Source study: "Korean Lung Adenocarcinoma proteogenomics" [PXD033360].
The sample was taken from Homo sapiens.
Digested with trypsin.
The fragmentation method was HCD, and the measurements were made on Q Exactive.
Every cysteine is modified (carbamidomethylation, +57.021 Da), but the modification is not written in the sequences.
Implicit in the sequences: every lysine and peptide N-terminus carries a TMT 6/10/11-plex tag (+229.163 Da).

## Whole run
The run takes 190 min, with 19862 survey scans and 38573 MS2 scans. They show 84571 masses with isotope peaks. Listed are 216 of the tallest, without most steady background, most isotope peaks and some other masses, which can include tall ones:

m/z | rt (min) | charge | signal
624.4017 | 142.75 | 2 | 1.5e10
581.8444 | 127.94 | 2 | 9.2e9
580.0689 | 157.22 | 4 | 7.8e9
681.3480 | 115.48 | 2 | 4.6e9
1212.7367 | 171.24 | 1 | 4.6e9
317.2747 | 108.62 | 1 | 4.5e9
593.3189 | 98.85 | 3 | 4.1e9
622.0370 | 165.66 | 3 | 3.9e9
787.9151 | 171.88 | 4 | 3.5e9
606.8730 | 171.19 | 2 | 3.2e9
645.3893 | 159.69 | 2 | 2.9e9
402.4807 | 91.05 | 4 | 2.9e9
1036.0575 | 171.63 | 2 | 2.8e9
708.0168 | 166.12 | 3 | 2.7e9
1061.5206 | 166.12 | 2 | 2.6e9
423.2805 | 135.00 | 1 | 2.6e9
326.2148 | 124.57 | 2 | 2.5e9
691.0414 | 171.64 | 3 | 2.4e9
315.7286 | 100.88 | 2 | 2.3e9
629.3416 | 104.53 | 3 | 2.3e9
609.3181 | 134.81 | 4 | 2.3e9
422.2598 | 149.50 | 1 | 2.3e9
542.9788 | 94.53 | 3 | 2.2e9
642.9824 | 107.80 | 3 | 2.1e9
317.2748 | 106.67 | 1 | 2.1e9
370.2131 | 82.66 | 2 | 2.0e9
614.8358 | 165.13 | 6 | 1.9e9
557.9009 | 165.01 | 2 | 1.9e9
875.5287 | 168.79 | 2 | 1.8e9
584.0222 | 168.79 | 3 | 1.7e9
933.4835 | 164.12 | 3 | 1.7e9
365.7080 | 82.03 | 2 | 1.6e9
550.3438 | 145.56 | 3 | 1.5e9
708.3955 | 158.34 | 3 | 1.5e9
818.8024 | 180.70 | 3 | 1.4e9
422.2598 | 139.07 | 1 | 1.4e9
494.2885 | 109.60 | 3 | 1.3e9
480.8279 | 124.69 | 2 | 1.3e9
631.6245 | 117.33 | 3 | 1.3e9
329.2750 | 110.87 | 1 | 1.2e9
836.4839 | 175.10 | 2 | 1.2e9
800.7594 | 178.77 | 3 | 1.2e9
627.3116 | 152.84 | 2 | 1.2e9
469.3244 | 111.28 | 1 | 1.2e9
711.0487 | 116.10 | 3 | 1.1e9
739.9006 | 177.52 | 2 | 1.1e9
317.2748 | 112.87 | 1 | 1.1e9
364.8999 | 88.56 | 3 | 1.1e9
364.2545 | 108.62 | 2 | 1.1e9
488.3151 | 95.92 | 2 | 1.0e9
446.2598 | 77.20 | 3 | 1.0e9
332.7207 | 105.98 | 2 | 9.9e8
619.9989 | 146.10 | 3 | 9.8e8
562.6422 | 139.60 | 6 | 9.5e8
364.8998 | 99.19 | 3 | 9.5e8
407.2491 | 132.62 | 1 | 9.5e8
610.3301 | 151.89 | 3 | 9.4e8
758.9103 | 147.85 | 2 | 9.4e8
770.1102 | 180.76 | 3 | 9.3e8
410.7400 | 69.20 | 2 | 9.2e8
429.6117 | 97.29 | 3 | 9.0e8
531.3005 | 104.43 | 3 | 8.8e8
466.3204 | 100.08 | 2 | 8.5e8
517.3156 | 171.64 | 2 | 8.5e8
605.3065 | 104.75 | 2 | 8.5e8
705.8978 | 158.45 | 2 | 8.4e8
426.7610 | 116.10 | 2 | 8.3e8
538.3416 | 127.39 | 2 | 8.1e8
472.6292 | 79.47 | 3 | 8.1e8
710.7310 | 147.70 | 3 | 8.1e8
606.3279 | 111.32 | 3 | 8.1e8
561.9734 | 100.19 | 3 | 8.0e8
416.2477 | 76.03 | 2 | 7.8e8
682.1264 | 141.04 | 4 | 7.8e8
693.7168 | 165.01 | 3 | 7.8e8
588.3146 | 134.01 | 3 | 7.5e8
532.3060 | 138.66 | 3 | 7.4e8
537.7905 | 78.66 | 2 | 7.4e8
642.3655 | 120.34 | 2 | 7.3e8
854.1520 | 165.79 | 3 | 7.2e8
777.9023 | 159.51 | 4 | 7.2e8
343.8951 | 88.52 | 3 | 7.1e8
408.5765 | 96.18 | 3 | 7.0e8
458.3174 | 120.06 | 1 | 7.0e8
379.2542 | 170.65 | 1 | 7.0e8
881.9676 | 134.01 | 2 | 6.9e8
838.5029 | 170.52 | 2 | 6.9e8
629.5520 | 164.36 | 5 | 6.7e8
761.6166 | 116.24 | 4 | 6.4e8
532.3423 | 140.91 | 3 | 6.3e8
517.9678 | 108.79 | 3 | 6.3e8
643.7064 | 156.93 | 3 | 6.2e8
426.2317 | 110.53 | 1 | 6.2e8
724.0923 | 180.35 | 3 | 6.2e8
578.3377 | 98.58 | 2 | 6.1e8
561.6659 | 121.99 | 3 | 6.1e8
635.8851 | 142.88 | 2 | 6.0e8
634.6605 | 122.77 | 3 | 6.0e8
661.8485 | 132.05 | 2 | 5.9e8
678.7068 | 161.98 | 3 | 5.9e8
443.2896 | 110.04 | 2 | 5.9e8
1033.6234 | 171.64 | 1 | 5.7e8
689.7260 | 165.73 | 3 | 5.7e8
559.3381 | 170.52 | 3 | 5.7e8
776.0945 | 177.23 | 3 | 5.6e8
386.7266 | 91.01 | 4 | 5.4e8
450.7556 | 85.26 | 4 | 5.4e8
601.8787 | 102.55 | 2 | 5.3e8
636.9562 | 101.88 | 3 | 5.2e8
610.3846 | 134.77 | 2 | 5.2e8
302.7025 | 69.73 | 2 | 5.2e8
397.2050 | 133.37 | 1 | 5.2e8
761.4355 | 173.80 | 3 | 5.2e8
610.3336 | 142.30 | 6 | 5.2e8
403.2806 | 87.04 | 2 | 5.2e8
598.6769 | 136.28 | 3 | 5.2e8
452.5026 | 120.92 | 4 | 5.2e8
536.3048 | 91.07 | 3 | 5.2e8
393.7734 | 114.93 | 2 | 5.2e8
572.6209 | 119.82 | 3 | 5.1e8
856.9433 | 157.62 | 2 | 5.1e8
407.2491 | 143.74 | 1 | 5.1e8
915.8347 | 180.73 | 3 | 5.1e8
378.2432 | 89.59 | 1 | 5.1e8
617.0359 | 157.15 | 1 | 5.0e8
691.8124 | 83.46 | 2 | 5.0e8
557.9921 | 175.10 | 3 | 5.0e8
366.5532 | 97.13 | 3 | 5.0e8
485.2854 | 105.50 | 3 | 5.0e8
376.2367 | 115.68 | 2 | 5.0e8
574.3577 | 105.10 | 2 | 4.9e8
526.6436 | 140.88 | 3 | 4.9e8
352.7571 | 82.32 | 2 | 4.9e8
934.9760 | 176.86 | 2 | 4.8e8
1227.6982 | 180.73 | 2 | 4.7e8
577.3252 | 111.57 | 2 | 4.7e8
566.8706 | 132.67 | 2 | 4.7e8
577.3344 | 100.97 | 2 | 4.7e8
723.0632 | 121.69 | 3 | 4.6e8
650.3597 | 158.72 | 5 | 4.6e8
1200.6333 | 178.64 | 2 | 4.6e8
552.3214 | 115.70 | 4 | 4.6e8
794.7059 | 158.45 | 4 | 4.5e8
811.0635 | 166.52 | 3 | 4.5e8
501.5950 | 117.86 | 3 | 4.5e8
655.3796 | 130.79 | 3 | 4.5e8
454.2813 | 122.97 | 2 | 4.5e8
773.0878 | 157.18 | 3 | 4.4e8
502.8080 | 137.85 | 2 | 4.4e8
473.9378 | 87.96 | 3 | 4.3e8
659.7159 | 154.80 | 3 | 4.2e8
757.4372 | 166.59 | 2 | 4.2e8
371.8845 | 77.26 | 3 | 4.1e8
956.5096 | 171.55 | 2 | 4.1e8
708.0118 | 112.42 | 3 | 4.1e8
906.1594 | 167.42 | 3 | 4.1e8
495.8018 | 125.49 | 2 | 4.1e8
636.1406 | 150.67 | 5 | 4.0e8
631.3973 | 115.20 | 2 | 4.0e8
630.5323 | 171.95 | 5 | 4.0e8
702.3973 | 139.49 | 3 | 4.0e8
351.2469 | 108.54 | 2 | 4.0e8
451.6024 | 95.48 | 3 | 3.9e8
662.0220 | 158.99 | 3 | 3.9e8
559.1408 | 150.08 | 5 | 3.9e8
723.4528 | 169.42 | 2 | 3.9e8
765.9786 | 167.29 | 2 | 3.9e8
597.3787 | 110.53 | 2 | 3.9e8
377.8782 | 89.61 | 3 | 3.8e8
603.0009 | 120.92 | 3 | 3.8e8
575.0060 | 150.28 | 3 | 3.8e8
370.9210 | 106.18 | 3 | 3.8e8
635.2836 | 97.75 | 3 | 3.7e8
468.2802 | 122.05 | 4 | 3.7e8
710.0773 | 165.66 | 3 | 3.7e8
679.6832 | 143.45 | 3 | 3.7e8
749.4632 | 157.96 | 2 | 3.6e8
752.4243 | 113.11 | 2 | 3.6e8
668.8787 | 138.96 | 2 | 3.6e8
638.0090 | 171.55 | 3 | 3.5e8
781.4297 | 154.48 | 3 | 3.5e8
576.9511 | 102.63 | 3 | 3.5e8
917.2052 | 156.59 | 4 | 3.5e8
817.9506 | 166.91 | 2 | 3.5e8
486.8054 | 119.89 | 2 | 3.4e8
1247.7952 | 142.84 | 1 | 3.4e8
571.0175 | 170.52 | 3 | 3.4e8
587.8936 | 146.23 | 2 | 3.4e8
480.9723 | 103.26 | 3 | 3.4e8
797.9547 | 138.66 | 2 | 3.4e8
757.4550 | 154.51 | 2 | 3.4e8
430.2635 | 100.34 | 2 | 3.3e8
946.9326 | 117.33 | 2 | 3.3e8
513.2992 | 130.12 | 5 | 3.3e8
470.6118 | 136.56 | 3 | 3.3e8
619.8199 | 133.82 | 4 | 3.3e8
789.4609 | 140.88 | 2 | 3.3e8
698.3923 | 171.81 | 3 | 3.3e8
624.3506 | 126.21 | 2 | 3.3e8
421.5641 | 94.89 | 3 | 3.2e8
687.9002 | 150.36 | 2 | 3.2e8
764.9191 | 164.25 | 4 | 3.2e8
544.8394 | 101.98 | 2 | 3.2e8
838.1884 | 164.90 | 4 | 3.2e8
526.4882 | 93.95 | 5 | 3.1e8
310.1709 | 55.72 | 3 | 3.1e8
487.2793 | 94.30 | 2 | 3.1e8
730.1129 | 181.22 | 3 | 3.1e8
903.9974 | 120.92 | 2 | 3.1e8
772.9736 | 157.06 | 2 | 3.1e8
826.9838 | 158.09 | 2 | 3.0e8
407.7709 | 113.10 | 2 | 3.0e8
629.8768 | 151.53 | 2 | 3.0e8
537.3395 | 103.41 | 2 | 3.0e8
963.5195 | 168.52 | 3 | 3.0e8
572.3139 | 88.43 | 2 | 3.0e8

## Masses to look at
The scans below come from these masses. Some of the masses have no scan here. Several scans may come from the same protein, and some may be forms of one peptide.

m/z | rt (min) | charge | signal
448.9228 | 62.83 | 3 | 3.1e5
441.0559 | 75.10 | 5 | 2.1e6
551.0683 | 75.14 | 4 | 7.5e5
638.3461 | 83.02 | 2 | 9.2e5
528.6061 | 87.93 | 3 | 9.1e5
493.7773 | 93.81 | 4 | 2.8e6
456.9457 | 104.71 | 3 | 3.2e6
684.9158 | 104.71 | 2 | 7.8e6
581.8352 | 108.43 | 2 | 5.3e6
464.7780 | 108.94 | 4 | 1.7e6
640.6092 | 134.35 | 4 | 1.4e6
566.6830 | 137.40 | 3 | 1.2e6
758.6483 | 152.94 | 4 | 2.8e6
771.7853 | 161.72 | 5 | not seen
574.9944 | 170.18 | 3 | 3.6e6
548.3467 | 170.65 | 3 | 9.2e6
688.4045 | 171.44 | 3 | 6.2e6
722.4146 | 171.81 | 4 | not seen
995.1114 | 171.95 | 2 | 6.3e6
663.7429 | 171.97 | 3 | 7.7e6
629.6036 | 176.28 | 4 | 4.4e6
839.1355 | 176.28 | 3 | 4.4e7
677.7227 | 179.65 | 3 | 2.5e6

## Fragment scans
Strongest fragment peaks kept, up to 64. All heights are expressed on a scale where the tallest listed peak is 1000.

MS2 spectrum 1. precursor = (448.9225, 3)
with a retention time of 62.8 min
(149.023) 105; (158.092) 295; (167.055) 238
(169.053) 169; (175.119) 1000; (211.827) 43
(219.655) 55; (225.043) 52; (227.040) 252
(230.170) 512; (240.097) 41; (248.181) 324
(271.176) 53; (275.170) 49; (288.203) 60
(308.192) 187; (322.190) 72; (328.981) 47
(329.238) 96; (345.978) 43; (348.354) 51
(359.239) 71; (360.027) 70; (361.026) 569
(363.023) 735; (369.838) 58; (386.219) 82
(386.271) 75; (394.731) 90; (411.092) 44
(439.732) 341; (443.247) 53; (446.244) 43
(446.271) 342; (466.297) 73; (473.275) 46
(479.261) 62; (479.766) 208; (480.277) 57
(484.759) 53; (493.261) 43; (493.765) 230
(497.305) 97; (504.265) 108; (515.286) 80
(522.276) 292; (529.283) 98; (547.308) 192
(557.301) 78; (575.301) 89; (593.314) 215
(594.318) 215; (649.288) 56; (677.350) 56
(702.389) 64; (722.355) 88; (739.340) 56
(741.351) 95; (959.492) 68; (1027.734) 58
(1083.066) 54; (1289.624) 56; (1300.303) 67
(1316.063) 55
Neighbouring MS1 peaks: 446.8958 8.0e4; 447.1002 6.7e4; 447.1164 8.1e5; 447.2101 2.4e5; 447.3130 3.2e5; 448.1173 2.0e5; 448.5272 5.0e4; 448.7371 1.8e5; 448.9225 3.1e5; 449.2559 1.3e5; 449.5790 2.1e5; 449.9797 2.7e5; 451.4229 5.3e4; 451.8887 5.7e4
Interpretation: RQQ(deam)QQSALR
ID confidence: 0.85
Next best: RQ(deam)QQQSALR - 0.10
The site of the modification is ambiguous.
Fragment ions for the first candidate: y1-NH3 158.092; y1 175.119; cleaved tag 230.170; y2-NH3 271.176; y2 288.203; b3^2+ 322.190; y3 359.239; b4^2+ 386.219; b1 386.271; precursor-NH3^3+ 443.247; y4 446.271; b6-H2O^2+ 484.759; b6^2+ 493.765; b2-NH3 497.305; b7^2+ 529.283; y5-NH3 557.301; y6 702.389; y8 959.492

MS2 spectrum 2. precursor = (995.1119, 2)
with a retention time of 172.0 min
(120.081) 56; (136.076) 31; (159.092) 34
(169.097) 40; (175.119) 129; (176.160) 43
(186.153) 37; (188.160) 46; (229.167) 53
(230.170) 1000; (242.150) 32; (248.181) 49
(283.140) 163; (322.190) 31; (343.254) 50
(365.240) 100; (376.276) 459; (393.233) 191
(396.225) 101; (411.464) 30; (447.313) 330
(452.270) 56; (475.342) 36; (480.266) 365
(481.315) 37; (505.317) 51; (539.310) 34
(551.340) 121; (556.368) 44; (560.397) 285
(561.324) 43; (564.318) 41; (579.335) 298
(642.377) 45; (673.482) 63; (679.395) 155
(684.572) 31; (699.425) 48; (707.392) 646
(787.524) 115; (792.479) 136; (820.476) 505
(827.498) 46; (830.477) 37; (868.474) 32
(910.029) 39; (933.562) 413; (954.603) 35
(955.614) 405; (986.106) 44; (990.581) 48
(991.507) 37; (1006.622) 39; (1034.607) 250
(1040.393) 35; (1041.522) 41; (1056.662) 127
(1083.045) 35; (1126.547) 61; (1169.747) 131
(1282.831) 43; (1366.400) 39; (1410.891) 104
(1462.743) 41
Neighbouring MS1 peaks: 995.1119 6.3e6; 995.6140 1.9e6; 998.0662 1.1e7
Interpretation: YSVQLLTPANLLAK
ID confidence: 0.99
Next best: none close
Fragment ions: imm. Y 136.076; int(PA) 169.097; cleaved tag 230.170; int(QL) 242.150; int(PAN) 283.140; a1 365.240; y1 376.276; b1 393.233; int(PANL) 396.225; y2 447.313; a2 452.270; b2 480.266; a3 551.340; y3 560.397; b3-H2O 561.324; b3 579.335; y4 673.482; a4 679.395; b4 707.392; y5 787.524; a5 792.479; b5 820.476; b6 933.562; y7 955.614; precursor-H2O^2+ 986.106; b7 1034.607; y8 1056.662; y9 1169.747; y10 1282.831; y11 1410.891

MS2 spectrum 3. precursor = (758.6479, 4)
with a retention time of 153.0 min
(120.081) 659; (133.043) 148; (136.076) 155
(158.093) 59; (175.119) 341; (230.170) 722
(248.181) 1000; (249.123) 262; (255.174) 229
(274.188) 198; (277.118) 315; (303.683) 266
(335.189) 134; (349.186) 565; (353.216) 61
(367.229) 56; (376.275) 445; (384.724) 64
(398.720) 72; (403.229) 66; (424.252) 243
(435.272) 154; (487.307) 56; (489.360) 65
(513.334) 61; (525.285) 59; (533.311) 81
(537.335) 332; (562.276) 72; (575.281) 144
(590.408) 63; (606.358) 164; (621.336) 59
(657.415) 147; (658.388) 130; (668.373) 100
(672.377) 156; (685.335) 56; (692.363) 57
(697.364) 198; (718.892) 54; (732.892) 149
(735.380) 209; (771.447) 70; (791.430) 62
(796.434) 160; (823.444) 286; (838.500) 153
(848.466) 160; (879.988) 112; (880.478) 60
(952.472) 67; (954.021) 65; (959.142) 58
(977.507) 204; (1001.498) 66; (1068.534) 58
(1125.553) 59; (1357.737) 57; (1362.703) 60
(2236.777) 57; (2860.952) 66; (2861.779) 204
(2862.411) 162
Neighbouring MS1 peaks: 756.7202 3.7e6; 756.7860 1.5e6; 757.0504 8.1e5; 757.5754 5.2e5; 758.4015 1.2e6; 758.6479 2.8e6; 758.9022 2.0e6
Interpretation: HGICVVDDFLGKETGQQIGDEVR as its M+1 isotope
ID confidence: 0.99
Next best: none close
Fragment ions: imm. F 120.081; imm. C(cam) 133.043; y1-NH3 158.093; y1 175.119; cleaved tag 230.170; y2 274.188; b4^2+ 349.186; b1 367.229; b5^2+ 398.720; y3 403.229; b2 424.252; b3 537.335; y5 575.281; int(LGKE) 657.415; b4 697.364; b5 796.434; y13^2+ 823.444; y14^2+ 879.988; y9 1001.498; y17^2+ 1068.534; b8 1125.553

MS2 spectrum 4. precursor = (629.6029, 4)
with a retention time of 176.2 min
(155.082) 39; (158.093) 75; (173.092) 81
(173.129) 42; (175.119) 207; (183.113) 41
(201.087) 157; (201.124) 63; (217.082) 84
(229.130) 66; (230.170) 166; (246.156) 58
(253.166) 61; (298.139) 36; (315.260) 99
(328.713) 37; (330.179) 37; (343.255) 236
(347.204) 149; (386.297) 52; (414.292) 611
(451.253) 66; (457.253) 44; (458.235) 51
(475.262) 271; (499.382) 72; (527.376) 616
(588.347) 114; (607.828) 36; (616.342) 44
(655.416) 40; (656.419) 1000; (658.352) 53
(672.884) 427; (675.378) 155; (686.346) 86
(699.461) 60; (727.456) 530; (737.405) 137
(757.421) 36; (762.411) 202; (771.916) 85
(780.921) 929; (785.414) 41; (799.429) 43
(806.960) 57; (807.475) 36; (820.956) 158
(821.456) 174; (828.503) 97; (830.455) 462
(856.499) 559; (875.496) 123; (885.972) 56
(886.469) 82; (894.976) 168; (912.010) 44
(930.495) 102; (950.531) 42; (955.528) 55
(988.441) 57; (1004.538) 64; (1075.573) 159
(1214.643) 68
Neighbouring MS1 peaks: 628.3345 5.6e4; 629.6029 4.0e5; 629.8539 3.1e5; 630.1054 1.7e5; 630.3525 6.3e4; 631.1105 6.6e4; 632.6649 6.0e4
Interpretation: LALEAEVSELRAELSSLQTAR
ID confidence: 0.99
Next best: none close
Fragment ions: int(TA-H2O) 155.082; y1-NH3 158.093; int(TA) 173.092; int(LS-CO) 173.129; y1 175.119; int(LS-H2O) 183.113; int(EA) 201.087; int(LS) 201.124; int(SE) 217.082; y2-NH3 229.130; cleaved tag 230.170; y2 246.156; a1 315.260; y3-NH3 330.179; b1 343.255; y3 347.204; a2 386.297; b2 414.292; y4-H2O 457.253; y4-NH3 458.235; y4 475.262; a3 499.382; b3 527.376; y5 588.347; y11-NH3^2+ 607.828; y11^2+ 616.342; b4 656.419; y6-NH3 658.352; y12^2+ 672.884; y6 675.378; a5 699.461; b5 727.456; y13^2+ 737.405; y7 762.411; y14-H2O^2+ 771.916; y14^2+ 780.921; b13^2+ 820.956; y15-H2O^2+ 821.456; a6 828.503; y15^2+ 830.455; b6 856.499; y8 875.496; y16-H2O^2+ 885.972; y16-NH3^2+ 886.469; y16^2+ 894.976; b15-H2O^2+ 912.010; y17^2+ 930.495; b16-H2O^2+ 955.528; y9 1004.538; y10 1075.573; y11-NH3 1214.643

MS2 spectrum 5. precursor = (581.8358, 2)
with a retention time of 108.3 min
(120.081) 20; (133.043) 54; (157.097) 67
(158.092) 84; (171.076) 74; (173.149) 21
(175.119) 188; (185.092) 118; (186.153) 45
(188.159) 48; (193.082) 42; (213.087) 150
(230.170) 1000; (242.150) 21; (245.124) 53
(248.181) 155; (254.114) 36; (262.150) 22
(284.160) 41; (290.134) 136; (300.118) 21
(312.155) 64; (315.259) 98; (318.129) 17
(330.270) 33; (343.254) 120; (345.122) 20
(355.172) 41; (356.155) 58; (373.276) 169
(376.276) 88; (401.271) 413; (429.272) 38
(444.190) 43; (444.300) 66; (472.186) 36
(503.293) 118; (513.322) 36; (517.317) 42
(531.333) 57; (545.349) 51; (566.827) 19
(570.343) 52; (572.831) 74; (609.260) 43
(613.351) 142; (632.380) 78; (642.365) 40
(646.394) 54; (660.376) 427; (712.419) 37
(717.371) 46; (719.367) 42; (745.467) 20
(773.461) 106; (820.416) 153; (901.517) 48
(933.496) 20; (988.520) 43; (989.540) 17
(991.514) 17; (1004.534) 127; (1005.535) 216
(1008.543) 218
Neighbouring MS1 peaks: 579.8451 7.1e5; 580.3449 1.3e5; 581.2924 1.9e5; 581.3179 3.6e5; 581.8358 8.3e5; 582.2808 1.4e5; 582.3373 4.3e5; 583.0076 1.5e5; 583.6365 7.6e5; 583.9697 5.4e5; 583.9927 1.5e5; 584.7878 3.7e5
Interpretation: LTSEIQSR
ID confidence: 0.99
Next best: none close
Fragment ions: y1-NH3 158.092; y1 175.119; cleaved tag 230.170; y2-NH3 245.124; y2 262.150; int(TSE-H2O) 300.118; a1 315.259; int(TSE) 318.129; b1 343.254; b2 444.300; y4 503.293; b3-H2O 513.322; b3 531.333; precursor-H2O^2+ 572.831; a4 632.380; b4-H2O 642.365; b4 660.376; y6 719.367; a5 745.467; b5 773.461; y7 820.416; b6 901.517

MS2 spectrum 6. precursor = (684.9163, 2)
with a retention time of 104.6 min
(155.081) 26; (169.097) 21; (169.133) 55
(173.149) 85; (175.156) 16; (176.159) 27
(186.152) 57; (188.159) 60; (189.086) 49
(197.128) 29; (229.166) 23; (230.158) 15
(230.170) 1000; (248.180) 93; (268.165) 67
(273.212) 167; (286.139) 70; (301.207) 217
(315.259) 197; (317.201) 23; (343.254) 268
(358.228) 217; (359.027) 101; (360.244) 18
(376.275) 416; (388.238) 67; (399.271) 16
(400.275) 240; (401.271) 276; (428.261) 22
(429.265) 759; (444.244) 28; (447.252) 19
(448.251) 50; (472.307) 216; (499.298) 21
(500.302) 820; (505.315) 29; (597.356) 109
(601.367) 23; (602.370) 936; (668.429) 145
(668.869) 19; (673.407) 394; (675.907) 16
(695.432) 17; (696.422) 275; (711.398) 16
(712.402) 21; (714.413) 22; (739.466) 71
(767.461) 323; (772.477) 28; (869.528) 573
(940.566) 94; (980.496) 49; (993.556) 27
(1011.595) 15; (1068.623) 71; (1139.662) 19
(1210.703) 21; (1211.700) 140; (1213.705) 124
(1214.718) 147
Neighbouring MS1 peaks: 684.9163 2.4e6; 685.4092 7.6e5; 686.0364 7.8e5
Interpretation: AGAAPVAPEK
ID confidence: 0.99
Next best: none close
Fragment ions: int(AP) 169.097; int(PV-CO) 169.133; int(PV) 197.128; cleaved tag 230.170; int(APV) 268.165; a1 273.212; b1 301.207; b2 358.228; y1 376.275; a3 401.271; b3 429.265; a4 472.307; b4 500.302; y2 505.315; b5 597.356; y3 602.370; a6 668.429; y4 673.407; precursor-H2O^2+ 675.907; b6 696.422; a7 739.466; b7 767.461; y5 772.477; y6 869.528; y7 940.566; b9 993.556; y8 1011.595; y9 1068.623

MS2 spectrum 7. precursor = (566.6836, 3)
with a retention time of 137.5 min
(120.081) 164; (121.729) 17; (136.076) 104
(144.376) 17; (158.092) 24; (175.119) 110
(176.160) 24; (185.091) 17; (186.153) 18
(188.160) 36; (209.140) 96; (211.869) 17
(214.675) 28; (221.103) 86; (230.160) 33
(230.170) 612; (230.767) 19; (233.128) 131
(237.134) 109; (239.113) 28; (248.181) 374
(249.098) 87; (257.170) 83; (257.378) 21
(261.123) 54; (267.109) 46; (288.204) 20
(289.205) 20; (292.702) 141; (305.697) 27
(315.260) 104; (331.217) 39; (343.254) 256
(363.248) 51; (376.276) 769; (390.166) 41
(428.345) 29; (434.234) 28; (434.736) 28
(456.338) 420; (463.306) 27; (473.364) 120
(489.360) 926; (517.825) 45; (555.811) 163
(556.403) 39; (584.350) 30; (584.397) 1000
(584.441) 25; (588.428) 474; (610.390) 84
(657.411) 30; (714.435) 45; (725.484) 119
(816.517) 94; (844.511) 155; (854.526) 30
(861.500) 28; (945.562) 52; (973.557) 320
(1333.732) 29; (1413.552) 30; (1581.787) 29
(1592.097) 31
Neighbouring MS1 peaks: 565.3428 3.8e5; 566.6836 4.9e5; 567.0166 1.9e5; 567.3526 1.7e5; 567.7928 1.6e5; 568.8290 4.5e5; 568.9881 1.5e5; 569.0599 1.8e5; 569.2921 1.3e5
Interpretation: LIQPYEHVIK
ID confidence: 0.99
Next best: none close
Fragment ions: imm. Y 136.076; int(HV-CO) 209.140; cleaved tag 230.170; int(PY-CO) 233.128; int(HV) 237.134; int(EH-CO) 239.113; int(EH-H2O) 249.098; int(PY) 261.123; int(EH) 267.109; a1 315.260; b1 343.254; y4^2+ 363.248; y1 376.276; int(PYE) 390.166; a2 428.345; b2 456.338; y2 489.360; b7^2+ 555.811; a3 556.403; b3 584.397; y3 588.428; y4 725.484; a5 816.517; b5 844.511; y5 854.526; a6 945.562; b6 973.557
Looks chimeric with: LTVNGFVEPHK (3+, m/z 567.00): y3 610.390; b4 657.411; b5 714.435; b6 861.500

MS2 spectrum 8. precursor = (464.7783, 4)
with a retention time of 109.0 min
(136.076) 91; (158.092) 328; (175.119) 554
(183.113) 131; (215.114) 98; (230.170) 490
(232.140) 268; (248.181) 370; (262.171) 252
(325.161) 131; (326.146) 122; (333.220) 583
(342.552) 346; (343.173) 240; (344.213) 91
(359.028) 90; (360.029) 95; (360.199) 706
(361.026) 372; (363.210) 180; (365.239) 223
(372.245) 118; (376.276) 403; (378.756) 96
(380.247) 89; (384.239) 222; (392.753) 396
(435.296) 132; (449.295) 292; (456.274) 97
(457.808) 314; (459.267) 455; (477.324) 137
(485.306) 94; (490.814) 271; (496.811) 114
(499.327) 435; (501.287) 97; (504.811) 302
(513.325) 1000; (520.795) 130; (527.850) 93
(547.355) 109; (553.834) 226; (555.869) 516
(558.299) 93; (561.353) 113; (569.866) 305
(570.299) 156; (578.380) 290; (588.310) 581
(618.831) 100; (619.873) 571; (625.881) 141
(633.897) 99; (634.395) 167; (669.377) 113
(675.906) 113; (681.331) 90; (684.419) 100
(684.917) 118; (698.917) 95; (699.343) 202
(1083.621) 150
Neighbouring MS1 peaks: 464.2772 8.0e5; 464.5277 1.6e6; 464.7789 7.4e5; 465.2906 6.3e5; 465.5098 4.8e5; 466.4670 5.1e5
Interpretation: RRLELQLQEVQGR as its M+2 isotope
ID confidence: 0.99
Next best: none close
Fragment ions: y1-NH3 158.092; y1 175.119; y2-NH3 215.114; cleaved tag 230.170; y2 232.140; b4^3+ 262.171; b6^3+ 342.552; y3-NH3 343.173; y3 360.199; b7^3+ 380.247; b4-NH3^2+ 384.239; b4^2+ 392.753; b5^2+ 449.295; y4 459.267; b6-NH3^2+ 504.811; b6^2+ 513.325; b7-NH3^2+ 561.353; b7^2+ 569.866; y5-H2O 570.299; y5 588.310; b8^2+ 633.897; b8^2+ isotope 634.395; y6-NH3 699.343

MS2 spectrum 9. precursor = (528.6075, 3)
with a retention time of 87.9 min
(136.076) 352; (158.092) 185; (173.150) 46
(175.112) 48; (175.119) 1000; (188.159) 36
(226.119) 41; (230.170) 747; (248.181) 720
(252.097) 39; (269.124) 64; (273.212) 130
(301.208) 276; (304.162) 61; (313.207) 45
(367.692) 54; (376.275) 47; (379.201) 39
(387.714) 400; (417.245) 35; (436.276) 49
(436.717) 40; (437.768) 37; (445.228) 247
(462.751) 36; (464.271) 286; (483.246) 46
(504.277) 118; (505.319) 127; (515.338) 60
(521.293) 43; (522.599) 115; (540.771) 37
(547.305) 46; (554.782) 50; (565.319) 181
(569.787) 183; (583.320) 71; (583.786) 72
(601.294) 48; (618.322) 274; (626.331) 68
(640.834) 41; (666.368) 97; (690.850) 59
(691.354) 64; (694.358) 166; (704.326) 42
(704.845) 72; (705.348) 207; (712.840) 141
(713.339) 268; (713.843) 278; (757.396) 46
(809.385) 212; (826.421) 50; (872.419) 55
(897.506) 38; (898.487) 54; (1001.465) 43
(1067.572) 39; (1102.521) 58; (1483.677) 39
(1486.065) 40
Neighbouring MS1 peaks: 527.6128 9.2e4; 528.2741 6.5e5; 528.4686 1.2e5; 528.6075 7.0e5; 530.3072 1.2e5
Interpretation: AYTEDRNSLER as its M+1 isotope
ID confidence: 0.99
Next best: none close
Fragment ions: imm. Y 136.076; y1-NH3 158.092; y1 175.119; cleaved tag 230.170; a1 273.212; b1 301.208; y2 304.162; y6-NH3^2+ 379.201; y6^2+ 387.714; y3 417.245; a2 436.276; y7-NH3^2+ 436.717; y7^2+ 445.228; b2 464.271; b6^2+ 483.246; y4 504.277; precursor-NH3^3+ 522.599; b3-H2O 547.305; b3 565.319; b8^2+ 583.786; y5-NH3 601.294; y5 618.322; a4 666.368; b4 694.358; b10^2+ 704.845; b10^2+ isotope 705.348; y6-NH3 757.396; b5 809.385; y7-NH3 872.419; y8-NH3 1001.465; y9-NH3 1102.521

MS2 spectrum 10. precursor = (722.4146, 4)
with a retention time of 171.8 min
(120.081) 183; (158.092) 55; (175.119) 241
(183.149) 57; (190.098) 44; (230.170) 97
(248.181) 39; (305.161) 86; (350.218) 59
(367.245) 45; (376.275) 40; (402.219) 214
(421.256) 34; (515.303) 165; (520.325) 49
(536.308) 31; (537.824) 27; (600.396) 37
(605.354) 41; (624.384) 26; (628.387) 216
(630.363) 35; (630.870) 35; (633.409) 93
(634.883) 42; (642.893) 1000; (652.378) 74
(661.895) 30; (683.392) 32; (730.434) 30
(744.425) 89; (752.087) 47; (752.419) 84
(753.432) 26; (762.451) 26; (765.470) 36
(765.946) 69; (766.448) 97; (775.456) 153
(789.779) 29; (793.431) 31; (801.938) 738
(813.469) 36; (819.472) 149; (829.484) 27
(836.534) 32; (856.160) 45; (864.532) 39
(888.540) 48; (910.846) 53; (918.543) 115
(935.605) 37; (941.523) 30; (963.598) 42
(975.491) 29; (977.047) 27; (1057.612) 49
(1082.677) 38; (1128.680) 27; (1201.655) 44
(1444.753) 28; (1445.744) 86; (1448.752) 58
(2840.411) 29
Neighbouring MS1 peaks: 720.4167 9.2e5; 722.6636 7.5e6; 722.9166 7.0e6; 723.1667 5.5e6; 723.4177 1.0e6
Interpretation: GDLLFLTNRVEDPIRVGEIVVFR
ID confidence: 0.99
Next best: none close
Fragment ions: imm. F 120.081; y1-NH3 158.092; y1 175.119; cleaved tag 230.170; y2-NH3 305.161; int(PIR) 367.245; b2 402.219; y3 421.256; b3 515.303; y4 520.325; y9^2+ 537.824; a4 600.396; b4 628.387; b9^2+ 630.363; b9^2+ isotope 630.870; y5 633.409; y11^2+ 642.893; int(PIRVGE) 652.378; b11^2+ 744.425; b18^3+ 752.087; b18^3+ isotope 752.419; y6 762.451; b5 775.456; b19^3+ 789.779; b12-NH3^2+ 793.431; b12^2+ 801.938; y7 819.472; b6 888.540; y8 918.543; y9-NH3 1057.612

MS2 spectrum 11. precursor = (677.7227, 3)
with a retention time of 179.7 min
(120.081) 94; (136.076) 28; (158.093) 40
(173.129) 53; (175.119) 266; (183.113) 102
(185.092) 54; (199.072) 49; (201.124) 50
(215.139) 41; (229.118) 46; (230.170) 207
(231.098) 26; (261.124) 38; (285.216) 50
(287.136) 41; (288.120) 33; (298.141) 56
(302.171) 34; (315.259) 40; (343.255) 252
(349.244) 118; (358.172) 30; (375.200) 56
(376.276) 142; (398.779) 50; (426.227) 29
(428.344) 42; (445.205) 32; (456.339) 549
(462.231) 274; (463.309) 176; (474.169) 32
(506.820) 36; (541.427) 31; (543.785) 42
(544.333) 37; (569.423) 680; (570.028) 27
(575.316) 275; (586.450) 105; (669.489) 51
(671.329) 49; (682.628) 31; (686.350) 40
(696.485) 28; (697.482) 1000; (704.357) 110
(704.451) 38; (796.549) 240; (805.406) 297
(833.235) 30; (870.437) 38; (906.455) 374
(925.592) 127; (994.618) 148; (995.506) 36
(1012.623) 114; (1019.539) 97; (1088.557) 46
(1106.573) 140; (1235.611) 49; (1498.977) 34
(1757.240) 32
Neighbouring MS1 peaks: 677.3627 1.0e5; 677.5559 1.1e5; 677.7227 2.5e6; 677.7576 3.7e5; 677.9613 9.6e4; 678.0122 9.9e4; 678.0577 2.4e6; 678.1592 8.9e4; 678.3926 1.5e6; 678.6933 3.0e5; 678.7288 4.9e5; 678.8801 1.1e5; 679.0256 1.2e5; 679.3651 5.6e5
Interpretation: LLLQVESLTTELSAER
ID confidence: 0.99
Next best: none close
Fragment ions: y1-NH3 158.093; int(SL-CO) 173.129; y1 175.119; int(SL-H2O) 183.113; int(SL) 201.124; int(LT) 215.139; int(VE) 229.118; cleaved tag 230.170; int(TE) 231.098; y2-NH3 287.136; int(SAE) 288.120; int(SLT) 302.171; a1 315.259; b1 343.255; y3-NH3 358.172; y3 375.200; a2 428.344; y4-NH3 445.205; b2 456.339; y4 462.231; a3 541.427; b3 569.423; y5 575.316; a4 669.489; y6-H2O 686.350; b4 697.482; y6 704.357; b5 796.549; y7 805.406; y8 906.455; b6 925.592; b7-H2O 994.618; b7 1012.623; y9 1019.539; y10-H2O 1088.557; y10 1106.573; y11 1235.611

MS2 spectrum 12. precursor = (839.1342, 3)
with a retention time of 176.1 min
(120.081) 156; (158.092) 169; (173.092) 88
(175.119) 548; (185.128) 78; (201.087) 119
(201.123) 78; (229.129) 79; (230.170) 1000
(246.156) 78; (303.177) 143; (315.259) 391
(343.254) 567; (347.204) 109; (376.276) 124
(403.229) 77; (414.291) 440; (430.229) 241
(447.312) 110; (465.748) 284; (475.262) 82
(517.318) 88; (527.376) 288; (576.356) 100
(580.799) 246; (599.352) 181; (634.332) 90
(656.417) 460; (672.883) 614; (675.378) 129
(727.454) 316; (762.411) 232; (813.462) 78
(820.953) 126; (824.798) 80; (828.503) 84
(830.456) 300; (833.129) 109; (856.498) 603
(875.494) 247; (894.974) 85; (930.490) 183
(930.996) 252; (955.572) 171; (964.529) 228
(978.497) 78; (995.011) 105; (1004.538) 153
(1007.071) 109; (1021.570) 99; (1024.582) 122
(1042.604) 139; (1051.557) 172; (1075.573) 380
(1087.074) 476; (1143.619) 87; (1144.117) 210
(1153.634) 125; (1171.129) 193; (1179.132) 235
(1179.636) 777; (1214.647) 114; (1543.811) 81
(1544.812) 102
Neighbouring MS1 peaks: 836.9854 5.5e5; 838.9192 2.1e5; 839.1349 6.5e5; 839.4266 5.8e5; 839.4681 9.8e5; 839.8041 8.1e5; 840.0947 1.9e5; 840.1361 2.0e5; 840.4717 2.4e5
The same neutral mass as scan 4, in a different charge state and at about the same time. Shared peaks include scan 4's y7, y8, y9, y10, y12^2+, y15^2+, y16^2+ and y17^2+.
Interpretation: LALEAEVSELRAELSSLQTAR
ID confidence: 0.99
Next best: none close
Fragment ions: y1-NH3 158.092; int(TA) 173.092; y1 175.119; int(AL) 185.128; int(EA) 201.087; int(LS) 201.123; y2-NH3 229.129; cleaved tag 230.170; y2 246.156; a1 315.259; b1 343.254; y3 347.204; b2 414.291; int(SLQT) 430.229; y4 475.262; b3 527.376; b4 656.417; y12^2+ 672.883; y6 675.378; b5 727.454; y7 762.411; b13^2+ 820.953; a6 828.503; y15^2+ 830.456; precursor-H2O^3+ 833.129; b6 856.498; y8 875.494; y16^2+ 894.974; y17^2+ 930.490; y17^2+ isotope 930.996; b7 955.572; b16^2+ 964.529; y18^2+ 995.011; y9 1004.538; b8-H2O 1024.582; b8 1042.604; y19^2+ 1051.557; y10 1075.573; y20^2+ 1087.074; b9-H2O 1153.634; y11-NH3 1214.647; y14-NH3 1543.811; y14-NH3 isotope 1544.812

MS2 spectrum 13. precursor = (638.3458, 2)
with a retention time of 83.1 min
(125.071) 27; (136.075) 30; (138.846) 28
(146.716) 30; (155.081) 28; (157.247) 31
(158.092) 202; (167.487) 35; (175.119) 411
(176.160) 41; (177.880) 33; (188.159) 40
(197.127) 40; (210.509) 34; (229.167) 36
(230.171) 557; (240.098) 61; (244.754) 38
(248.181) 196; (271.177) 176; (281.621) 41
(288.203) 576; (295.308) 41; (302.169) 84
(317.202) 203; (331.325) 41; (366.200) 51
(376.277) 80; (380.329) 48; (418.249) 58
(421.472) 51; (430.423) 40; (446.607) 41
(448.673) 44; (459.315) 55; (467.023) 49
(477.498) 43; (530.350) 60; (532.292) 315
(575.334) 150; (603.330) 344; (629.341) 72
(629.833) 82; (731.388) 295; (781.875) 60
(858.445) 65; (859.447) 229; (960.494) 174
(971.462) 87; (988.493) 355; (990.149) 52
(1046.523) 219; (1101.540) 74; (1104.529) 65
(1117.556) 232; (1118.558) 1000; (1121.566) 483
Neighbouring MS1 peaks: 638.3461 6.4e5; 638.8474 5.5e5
Interpretation: STNAQQELR
ID confidence: 0.99
Next best: none close
Fragment ions: y1-NH3 158.092; y1 175.119; cleaved tag 230.171; y2-NH3 271.177; y2 288.203; b1 317.202; b2 418.249; b3 532.292; a4 575.334; b4 603.330; precursor-H2O^2+ 629.341; precursor-NH3^2+ 629.833; b5 731.388; y7 858.445; b6 859.447; a7 960.494; b7-NH3 971.462; b7 988.493

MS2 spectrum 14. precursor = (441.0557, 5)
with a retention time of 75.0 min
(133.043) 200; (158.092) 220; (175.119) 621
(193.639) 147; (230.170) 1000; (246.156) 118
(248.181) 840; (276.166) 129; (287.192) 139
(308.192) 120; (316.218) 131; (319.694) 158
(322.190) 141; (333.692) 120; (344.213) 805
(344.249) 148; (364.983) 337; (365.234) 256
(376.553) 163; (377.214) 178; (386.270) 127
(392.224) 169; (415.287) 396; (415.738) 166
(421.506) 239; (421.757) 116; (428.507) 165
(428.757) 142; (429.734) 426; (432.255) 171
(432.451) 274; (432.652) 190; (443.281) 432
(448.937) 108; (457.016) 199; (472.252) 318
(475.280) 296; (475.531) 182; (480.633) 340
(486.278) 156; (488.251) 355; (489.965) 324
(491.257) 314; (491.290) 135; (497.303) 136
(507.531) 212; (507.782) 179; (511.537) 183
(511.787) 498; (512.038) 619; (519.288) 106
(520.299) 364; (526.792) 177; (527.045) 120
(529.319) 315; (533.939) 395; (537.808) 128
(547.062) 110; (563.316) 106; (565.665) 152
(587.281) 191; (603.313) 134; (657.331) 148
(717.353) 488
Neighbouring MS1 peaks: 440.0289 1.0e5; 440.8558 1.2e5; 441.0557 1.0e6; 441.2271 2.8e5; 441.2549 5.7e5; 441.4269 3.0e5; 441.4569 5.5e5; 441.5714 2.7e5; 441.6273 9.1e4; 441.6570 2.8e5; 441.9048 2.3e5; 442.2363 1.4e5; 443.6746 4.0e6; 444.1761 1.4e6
Interpretation: RQESQLRKPENTTR
ID confidence: 0.99
Next best: none close
Fragment ions: y1-NH3 158.092; y1 175.119; b1^2+ 193.639; cleaved tag 230.170; y2 276.166; b3^2+ 322.190; b7^3+ 376.553; y3 377.214; b1 386.270; b5^2+ 429.734; b6^2+ 486.278; y4 491.257; y10^3+ 491.290; b2-NH3 497.303; y11^3+ 520.299; y7^2+ 537.808; y12^3+ 563.316; y6 717.353

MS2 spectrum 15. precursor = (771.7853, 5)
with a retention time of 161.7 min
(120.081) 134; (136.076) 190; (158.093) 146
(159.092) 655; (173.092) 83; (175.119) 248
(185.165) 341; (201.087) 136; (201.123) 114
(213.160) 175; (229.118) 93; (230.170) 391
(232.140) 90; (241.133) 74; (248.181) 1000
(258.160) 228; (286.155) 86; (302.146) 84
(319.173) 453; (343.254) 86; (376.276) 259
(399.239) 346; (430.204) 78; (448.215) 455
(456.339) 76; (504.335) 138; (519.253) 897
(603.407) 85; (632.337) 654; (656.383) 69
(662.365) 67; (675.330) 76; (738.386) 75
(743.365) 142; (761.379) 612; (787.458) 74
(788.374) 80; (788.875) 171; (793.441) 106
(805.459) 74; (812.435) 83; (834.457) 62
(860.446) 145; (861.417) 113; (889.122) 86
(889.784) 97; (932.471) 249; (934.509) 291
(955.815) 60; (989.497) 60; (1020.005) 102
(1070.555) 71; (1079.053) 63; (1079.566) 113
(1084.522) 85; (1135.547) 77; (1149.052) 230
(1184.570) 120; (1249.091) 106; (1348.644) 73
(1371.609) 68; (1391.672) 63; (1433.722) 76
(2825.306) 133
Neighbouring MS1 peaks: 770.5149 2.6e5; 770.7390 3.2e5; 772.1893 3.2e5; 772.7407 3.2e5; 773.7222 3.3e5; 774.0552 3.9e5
Interpretation: LVWVPSELHGFEAAALRDEGEEEAEVELAESGR as its M+1 isotope
ID confidence: 0.20
Next best: LVWVPSELHGFEAAALR(cit)DEGEEEAEVELAESGR - 0.15; none of these - 0.65
The 1 Da shift has two readings: isotope or deamidation.
Fragment ions for the first candidate: imm. F 120.081; y1-NH3 158.093; imm. W 159.092; int(EA-CO) 173.092; y1 175.119; int(EA) 201.087; int(EV-CO) 201.123; int(EV) 229.118; cleaved tag 230.170; y2 232.140; int(VW-CO) 258.160; int(VW) 286.155; y3-NH3 302.146; y3 319.173; b1 343.254; y4-H2O 430.204; y4 448.215; y5 519.253; y6 632.337; y7-H2O 743.365; y7 761.379; b12^2+ 812.435; y8 860.446; b22^3+ 889.122; b24^3+ 955.815; y9 989.497

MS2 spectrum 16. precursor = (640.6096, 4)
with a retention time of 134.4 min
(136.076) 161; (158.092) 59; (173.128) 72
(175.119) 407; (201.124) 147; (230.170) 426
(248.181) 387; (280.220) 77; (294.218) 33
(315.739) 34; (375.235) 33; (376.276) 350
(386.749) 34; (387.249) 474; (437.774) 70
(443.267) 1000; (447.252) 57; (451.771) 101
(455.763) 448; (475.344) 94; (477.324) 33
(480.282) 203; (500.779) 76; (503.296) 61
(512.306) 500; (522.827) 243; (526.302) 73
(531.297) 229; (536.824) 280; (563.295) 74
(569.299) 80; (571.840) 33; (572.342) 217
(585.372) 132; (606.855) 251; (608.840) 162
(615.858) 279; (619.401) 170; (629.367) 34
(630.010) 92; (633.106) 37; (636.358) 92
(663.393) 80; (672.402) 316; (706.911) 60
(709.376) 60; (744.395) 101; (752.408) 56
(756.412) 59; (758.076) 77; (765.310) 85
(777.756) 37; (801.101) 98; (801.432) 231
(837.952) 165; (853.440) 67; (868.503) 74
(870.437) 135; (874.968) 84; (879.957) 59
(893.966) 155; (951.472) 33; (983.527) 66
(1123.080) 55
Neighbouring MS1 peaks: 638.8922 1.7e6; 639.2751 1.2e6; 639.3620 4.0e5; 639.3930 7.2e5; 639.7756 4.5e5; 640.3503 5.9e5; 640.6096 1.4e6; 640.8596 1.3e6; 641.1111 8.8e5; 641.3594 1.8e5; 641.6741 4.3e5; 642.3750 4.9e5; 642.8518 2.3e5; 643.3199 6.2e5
Interpretation: KADEGLASLSEDGRSPISIR
ID confidence: 0.99
Next best: none close
Fragment ions: y1-NH3 158.092; int(SL-CO) 173.128; y1 175.119; int(SL) 201.124; cleaved tag 230.170; b1^2+ 294.218; y3 375.235; b3^2+ 387.249; y8^2+ 443.267; b4^2+ 451.771; b5^2+ 480.282; y9^2+ 500.779; b6^2+ 536.824; b7^2+ 572.342; y5 585.372; b8-H2O^2+ 606.855; b8^2+ 615.858; b14^3+ 630.010; precursor-NH3^4+ 636.358; b9-H2O^2+ 663.393; y6 672.402; b10-H2O^2+ 706.911; y14^2+ 744.395; b18^3+ 758.076; b12^2+ 837.952; y8-NH3 868.503; y17^2+ 893.966; y9-NH3 983.527

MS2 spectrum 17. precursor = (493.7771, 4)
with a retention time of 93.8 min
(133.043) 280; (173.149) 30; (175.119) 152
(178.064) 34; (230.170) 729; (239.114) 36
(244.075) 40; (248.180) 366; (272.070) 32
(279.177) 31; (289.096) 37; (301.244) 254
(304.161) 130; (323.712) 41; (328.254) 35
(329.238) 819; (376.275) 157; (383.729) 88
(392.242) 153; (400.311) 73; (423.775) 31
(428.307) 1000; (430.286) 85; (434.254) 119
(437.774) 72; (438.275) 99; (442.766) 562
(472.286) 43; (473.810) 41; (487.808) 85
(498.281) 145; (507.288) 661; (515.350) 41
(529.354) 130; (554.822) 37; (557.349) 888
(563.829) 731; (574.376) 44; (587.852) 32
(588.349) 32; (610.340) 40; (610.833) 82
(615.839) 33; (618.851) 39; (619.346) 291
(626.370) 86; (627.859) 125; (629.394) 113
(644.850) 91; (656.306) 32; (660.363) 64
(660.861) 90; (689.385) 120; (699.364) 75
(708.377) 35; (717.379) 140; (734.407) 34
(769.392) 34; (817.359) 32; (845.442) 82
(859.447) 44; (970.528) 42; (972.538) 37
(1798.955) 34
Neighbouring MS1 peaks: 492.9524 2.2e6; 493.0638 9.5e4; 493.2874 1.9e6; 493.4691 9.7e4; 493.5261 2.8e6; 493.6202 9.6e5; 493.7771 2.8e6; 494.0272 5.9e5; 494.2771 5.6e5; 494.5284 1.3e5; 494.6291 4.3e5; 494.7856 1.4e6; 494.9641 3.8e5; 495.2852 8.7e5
Interpretation: VVECQLETHNRK as its M+1 isotope
ID confidence: 0.99
Next best: none close
Fragment ions: imm. C(cam) 133.043; cleaved tag 230.170; int(TH) 239.114; int(CQ) 289.096; a1 301.244; y3^2+ 323.712; b1 329.238; y1 376.275; y4-NH3^2+ 383.729; y4^2+ 392.242; a2 400.311; b2 428.307; y5-NH3^2+ 434.254; y5^2+ 442.766; y6-H2O^2+ 498.281; y6^2+ 507.288; y2-NH3 515.350; a3 529.354; y7-H2O^2+ 554.822; b3 557.349; y7^2+ 563.829; y8-H2O^2+ 618.851; y8-NH3^2+ 619.346; y8^2+ 627.859; y3-NH3 629.394; a4 689.385; b4-H2O 699.364; b4 717.379; b5 845.442

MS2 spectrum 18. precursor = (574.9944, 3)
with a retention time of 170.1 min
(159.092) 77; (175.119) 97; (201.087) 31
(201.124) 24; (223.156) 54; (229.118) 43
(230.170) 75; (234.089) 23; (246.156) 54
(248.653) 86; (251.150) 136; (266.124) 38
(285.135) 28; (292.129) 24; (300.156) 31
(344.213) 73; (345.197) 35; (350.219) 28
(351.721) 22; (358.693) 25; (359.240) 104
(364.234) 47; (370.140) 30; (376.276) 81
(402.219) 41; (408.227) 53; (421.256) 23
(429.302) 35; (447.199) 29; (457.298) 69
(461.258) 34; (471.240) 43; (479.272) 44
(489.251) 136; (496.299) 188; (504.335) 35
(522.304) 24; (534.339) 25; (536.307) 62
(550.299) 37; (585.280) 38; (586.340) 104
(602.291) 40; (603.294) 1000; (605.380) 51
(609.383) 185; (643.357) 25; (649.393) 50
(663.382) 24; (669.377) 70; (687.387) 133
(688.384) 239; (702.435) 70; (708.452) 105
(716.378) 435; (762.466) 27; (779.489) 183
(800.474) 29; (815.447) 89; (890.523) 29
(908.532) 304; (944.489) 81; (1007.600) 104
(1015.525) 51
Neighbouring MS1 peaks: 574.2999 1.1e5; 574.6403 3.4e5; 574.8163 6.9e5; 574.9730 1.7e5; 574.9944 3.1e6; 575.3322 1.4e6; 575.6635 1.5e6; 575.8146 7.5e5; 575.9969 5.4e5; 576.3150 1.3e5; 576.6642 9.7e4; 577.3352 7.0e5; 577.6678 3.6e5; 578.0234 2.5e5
Interpretation: DGSNIVEAVLHLAR
ID confidence: 0.99
Next best: none close
Fragment ions: y1 175.119; int(EA) 201.087; int(VE-CO) 201.124; int(LH-CO) 223.156; int(VE) 229.118; cleaved tag 230.170; y2 246.156; y4^2+ 248.653; int(LH) 251.150; int(VEA) 300.156; b1 345.197; int(VLH) 350.219; y3 359.240; int(LHL) 364.234; b2 402.219; int(AVLH) 421.256; a3 461.258; b3-H2O 471.240; y4-NH3 479.272; b3 489.251; y4 496.299; b4-H2O 585.280; b4 603.294; y5 609.383; a5 688.384; y6 708.452; b5 716.378; y7-NH3 762.466; y7 779.489; b6 815.447; y8-H2O 890.523; y8 908.532; b7 944.489; y9 1007.600; b8 1015.525

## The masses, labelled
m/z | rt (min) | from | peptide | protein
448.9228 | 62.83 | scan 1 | RQQ(deam)QQSALR (site uncertain) | MYH14
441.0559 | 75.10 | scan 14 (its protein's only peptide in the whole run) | RQESQLRKPENTTR | CMTM6 (rests on one peptide)
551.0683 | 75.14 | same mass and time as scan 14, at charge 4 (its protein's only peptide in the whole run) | RQESQLRKPENTTR | CMTM6 (rests on one peptide)
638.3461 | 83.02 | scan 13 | STNAQQELR | MYH14
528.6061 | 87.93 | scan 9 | AYTEDRNSLER as its M+1 isotope | RASEF
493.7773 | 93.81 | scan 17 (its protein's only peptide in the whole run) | VVECQLETHNRK as its M+1 isotope | WNK1 (rests on one peptide)
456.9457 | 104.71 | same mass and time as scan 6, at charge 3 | AGAAPVAPEK | ARHGEF2
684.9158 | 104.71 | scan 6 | AGAAPVAPEK | ARHGEF2
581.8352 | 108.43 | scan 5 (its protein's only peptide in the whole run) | LTSEIQSR | NAA25 (rests on one peptide)
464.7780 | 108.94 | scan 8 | RRLELQLQEVQGR as its M+2 isotope | MYH14
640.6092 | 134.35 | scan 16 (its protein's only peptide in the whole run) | KADEGLASLSEDGRSPISIR | APH1A (rests on one peptide)
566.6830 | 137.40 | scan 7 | LIQPYEHVIK | RASEF
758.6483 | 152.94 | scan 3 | HGICVVDDFLGKETGQQIGDEVR as its M+1 isotope | EGLN1
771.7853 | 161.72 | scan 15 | LVWVPSELHGFEAAALRDEGEEEAEVELAESGR as its M+1 isotope (only a guess) | MYH14, if the peptide is right
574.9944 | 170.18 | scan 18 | DGSNIVEAVLHLAR | RASEF
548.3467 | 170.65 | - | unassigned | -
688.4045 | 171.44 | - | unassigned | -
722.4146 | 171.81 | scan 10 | GDLLFLTNRVEDPIRVGEIVVFR | SEC11A
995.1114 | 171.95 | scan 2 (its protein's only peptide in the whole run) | YSVQLLTPANLLAK | RUVBL1 (rests on one peptide)
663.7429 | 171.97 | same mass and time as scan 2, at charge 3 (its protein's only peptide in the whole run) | YSVQLLTPANLLAK | RUVBL1 (rests on one peptide)
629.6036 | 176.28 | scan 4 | LALEAEVSELRAELSSLQTAR | MYH14
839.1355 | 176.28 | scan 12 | LALEAEVSELRAELSSLQTAR | MYH14
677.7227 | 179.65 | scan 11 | LLLQVESLTTELSAER | MYH14

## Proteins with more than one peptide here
- Scans 1, 4, 8, 11, 12 and 13: 5 peptides of Myosin-14 (MYH14, Q7Z406). These scans cover residues 826-834, 1178-1186, 1244-1264, 1272-1284 and 1779-1794 of its 1995 residues. Scan 15 may belong here too.
- Scans 7, 9 and 18: 3 peptides of Ras and EF-hand domain-containing protein (RASEF, Q8IZ41). These scans cover residues 162-171, 327-337 and 693-706 of its 740 residues.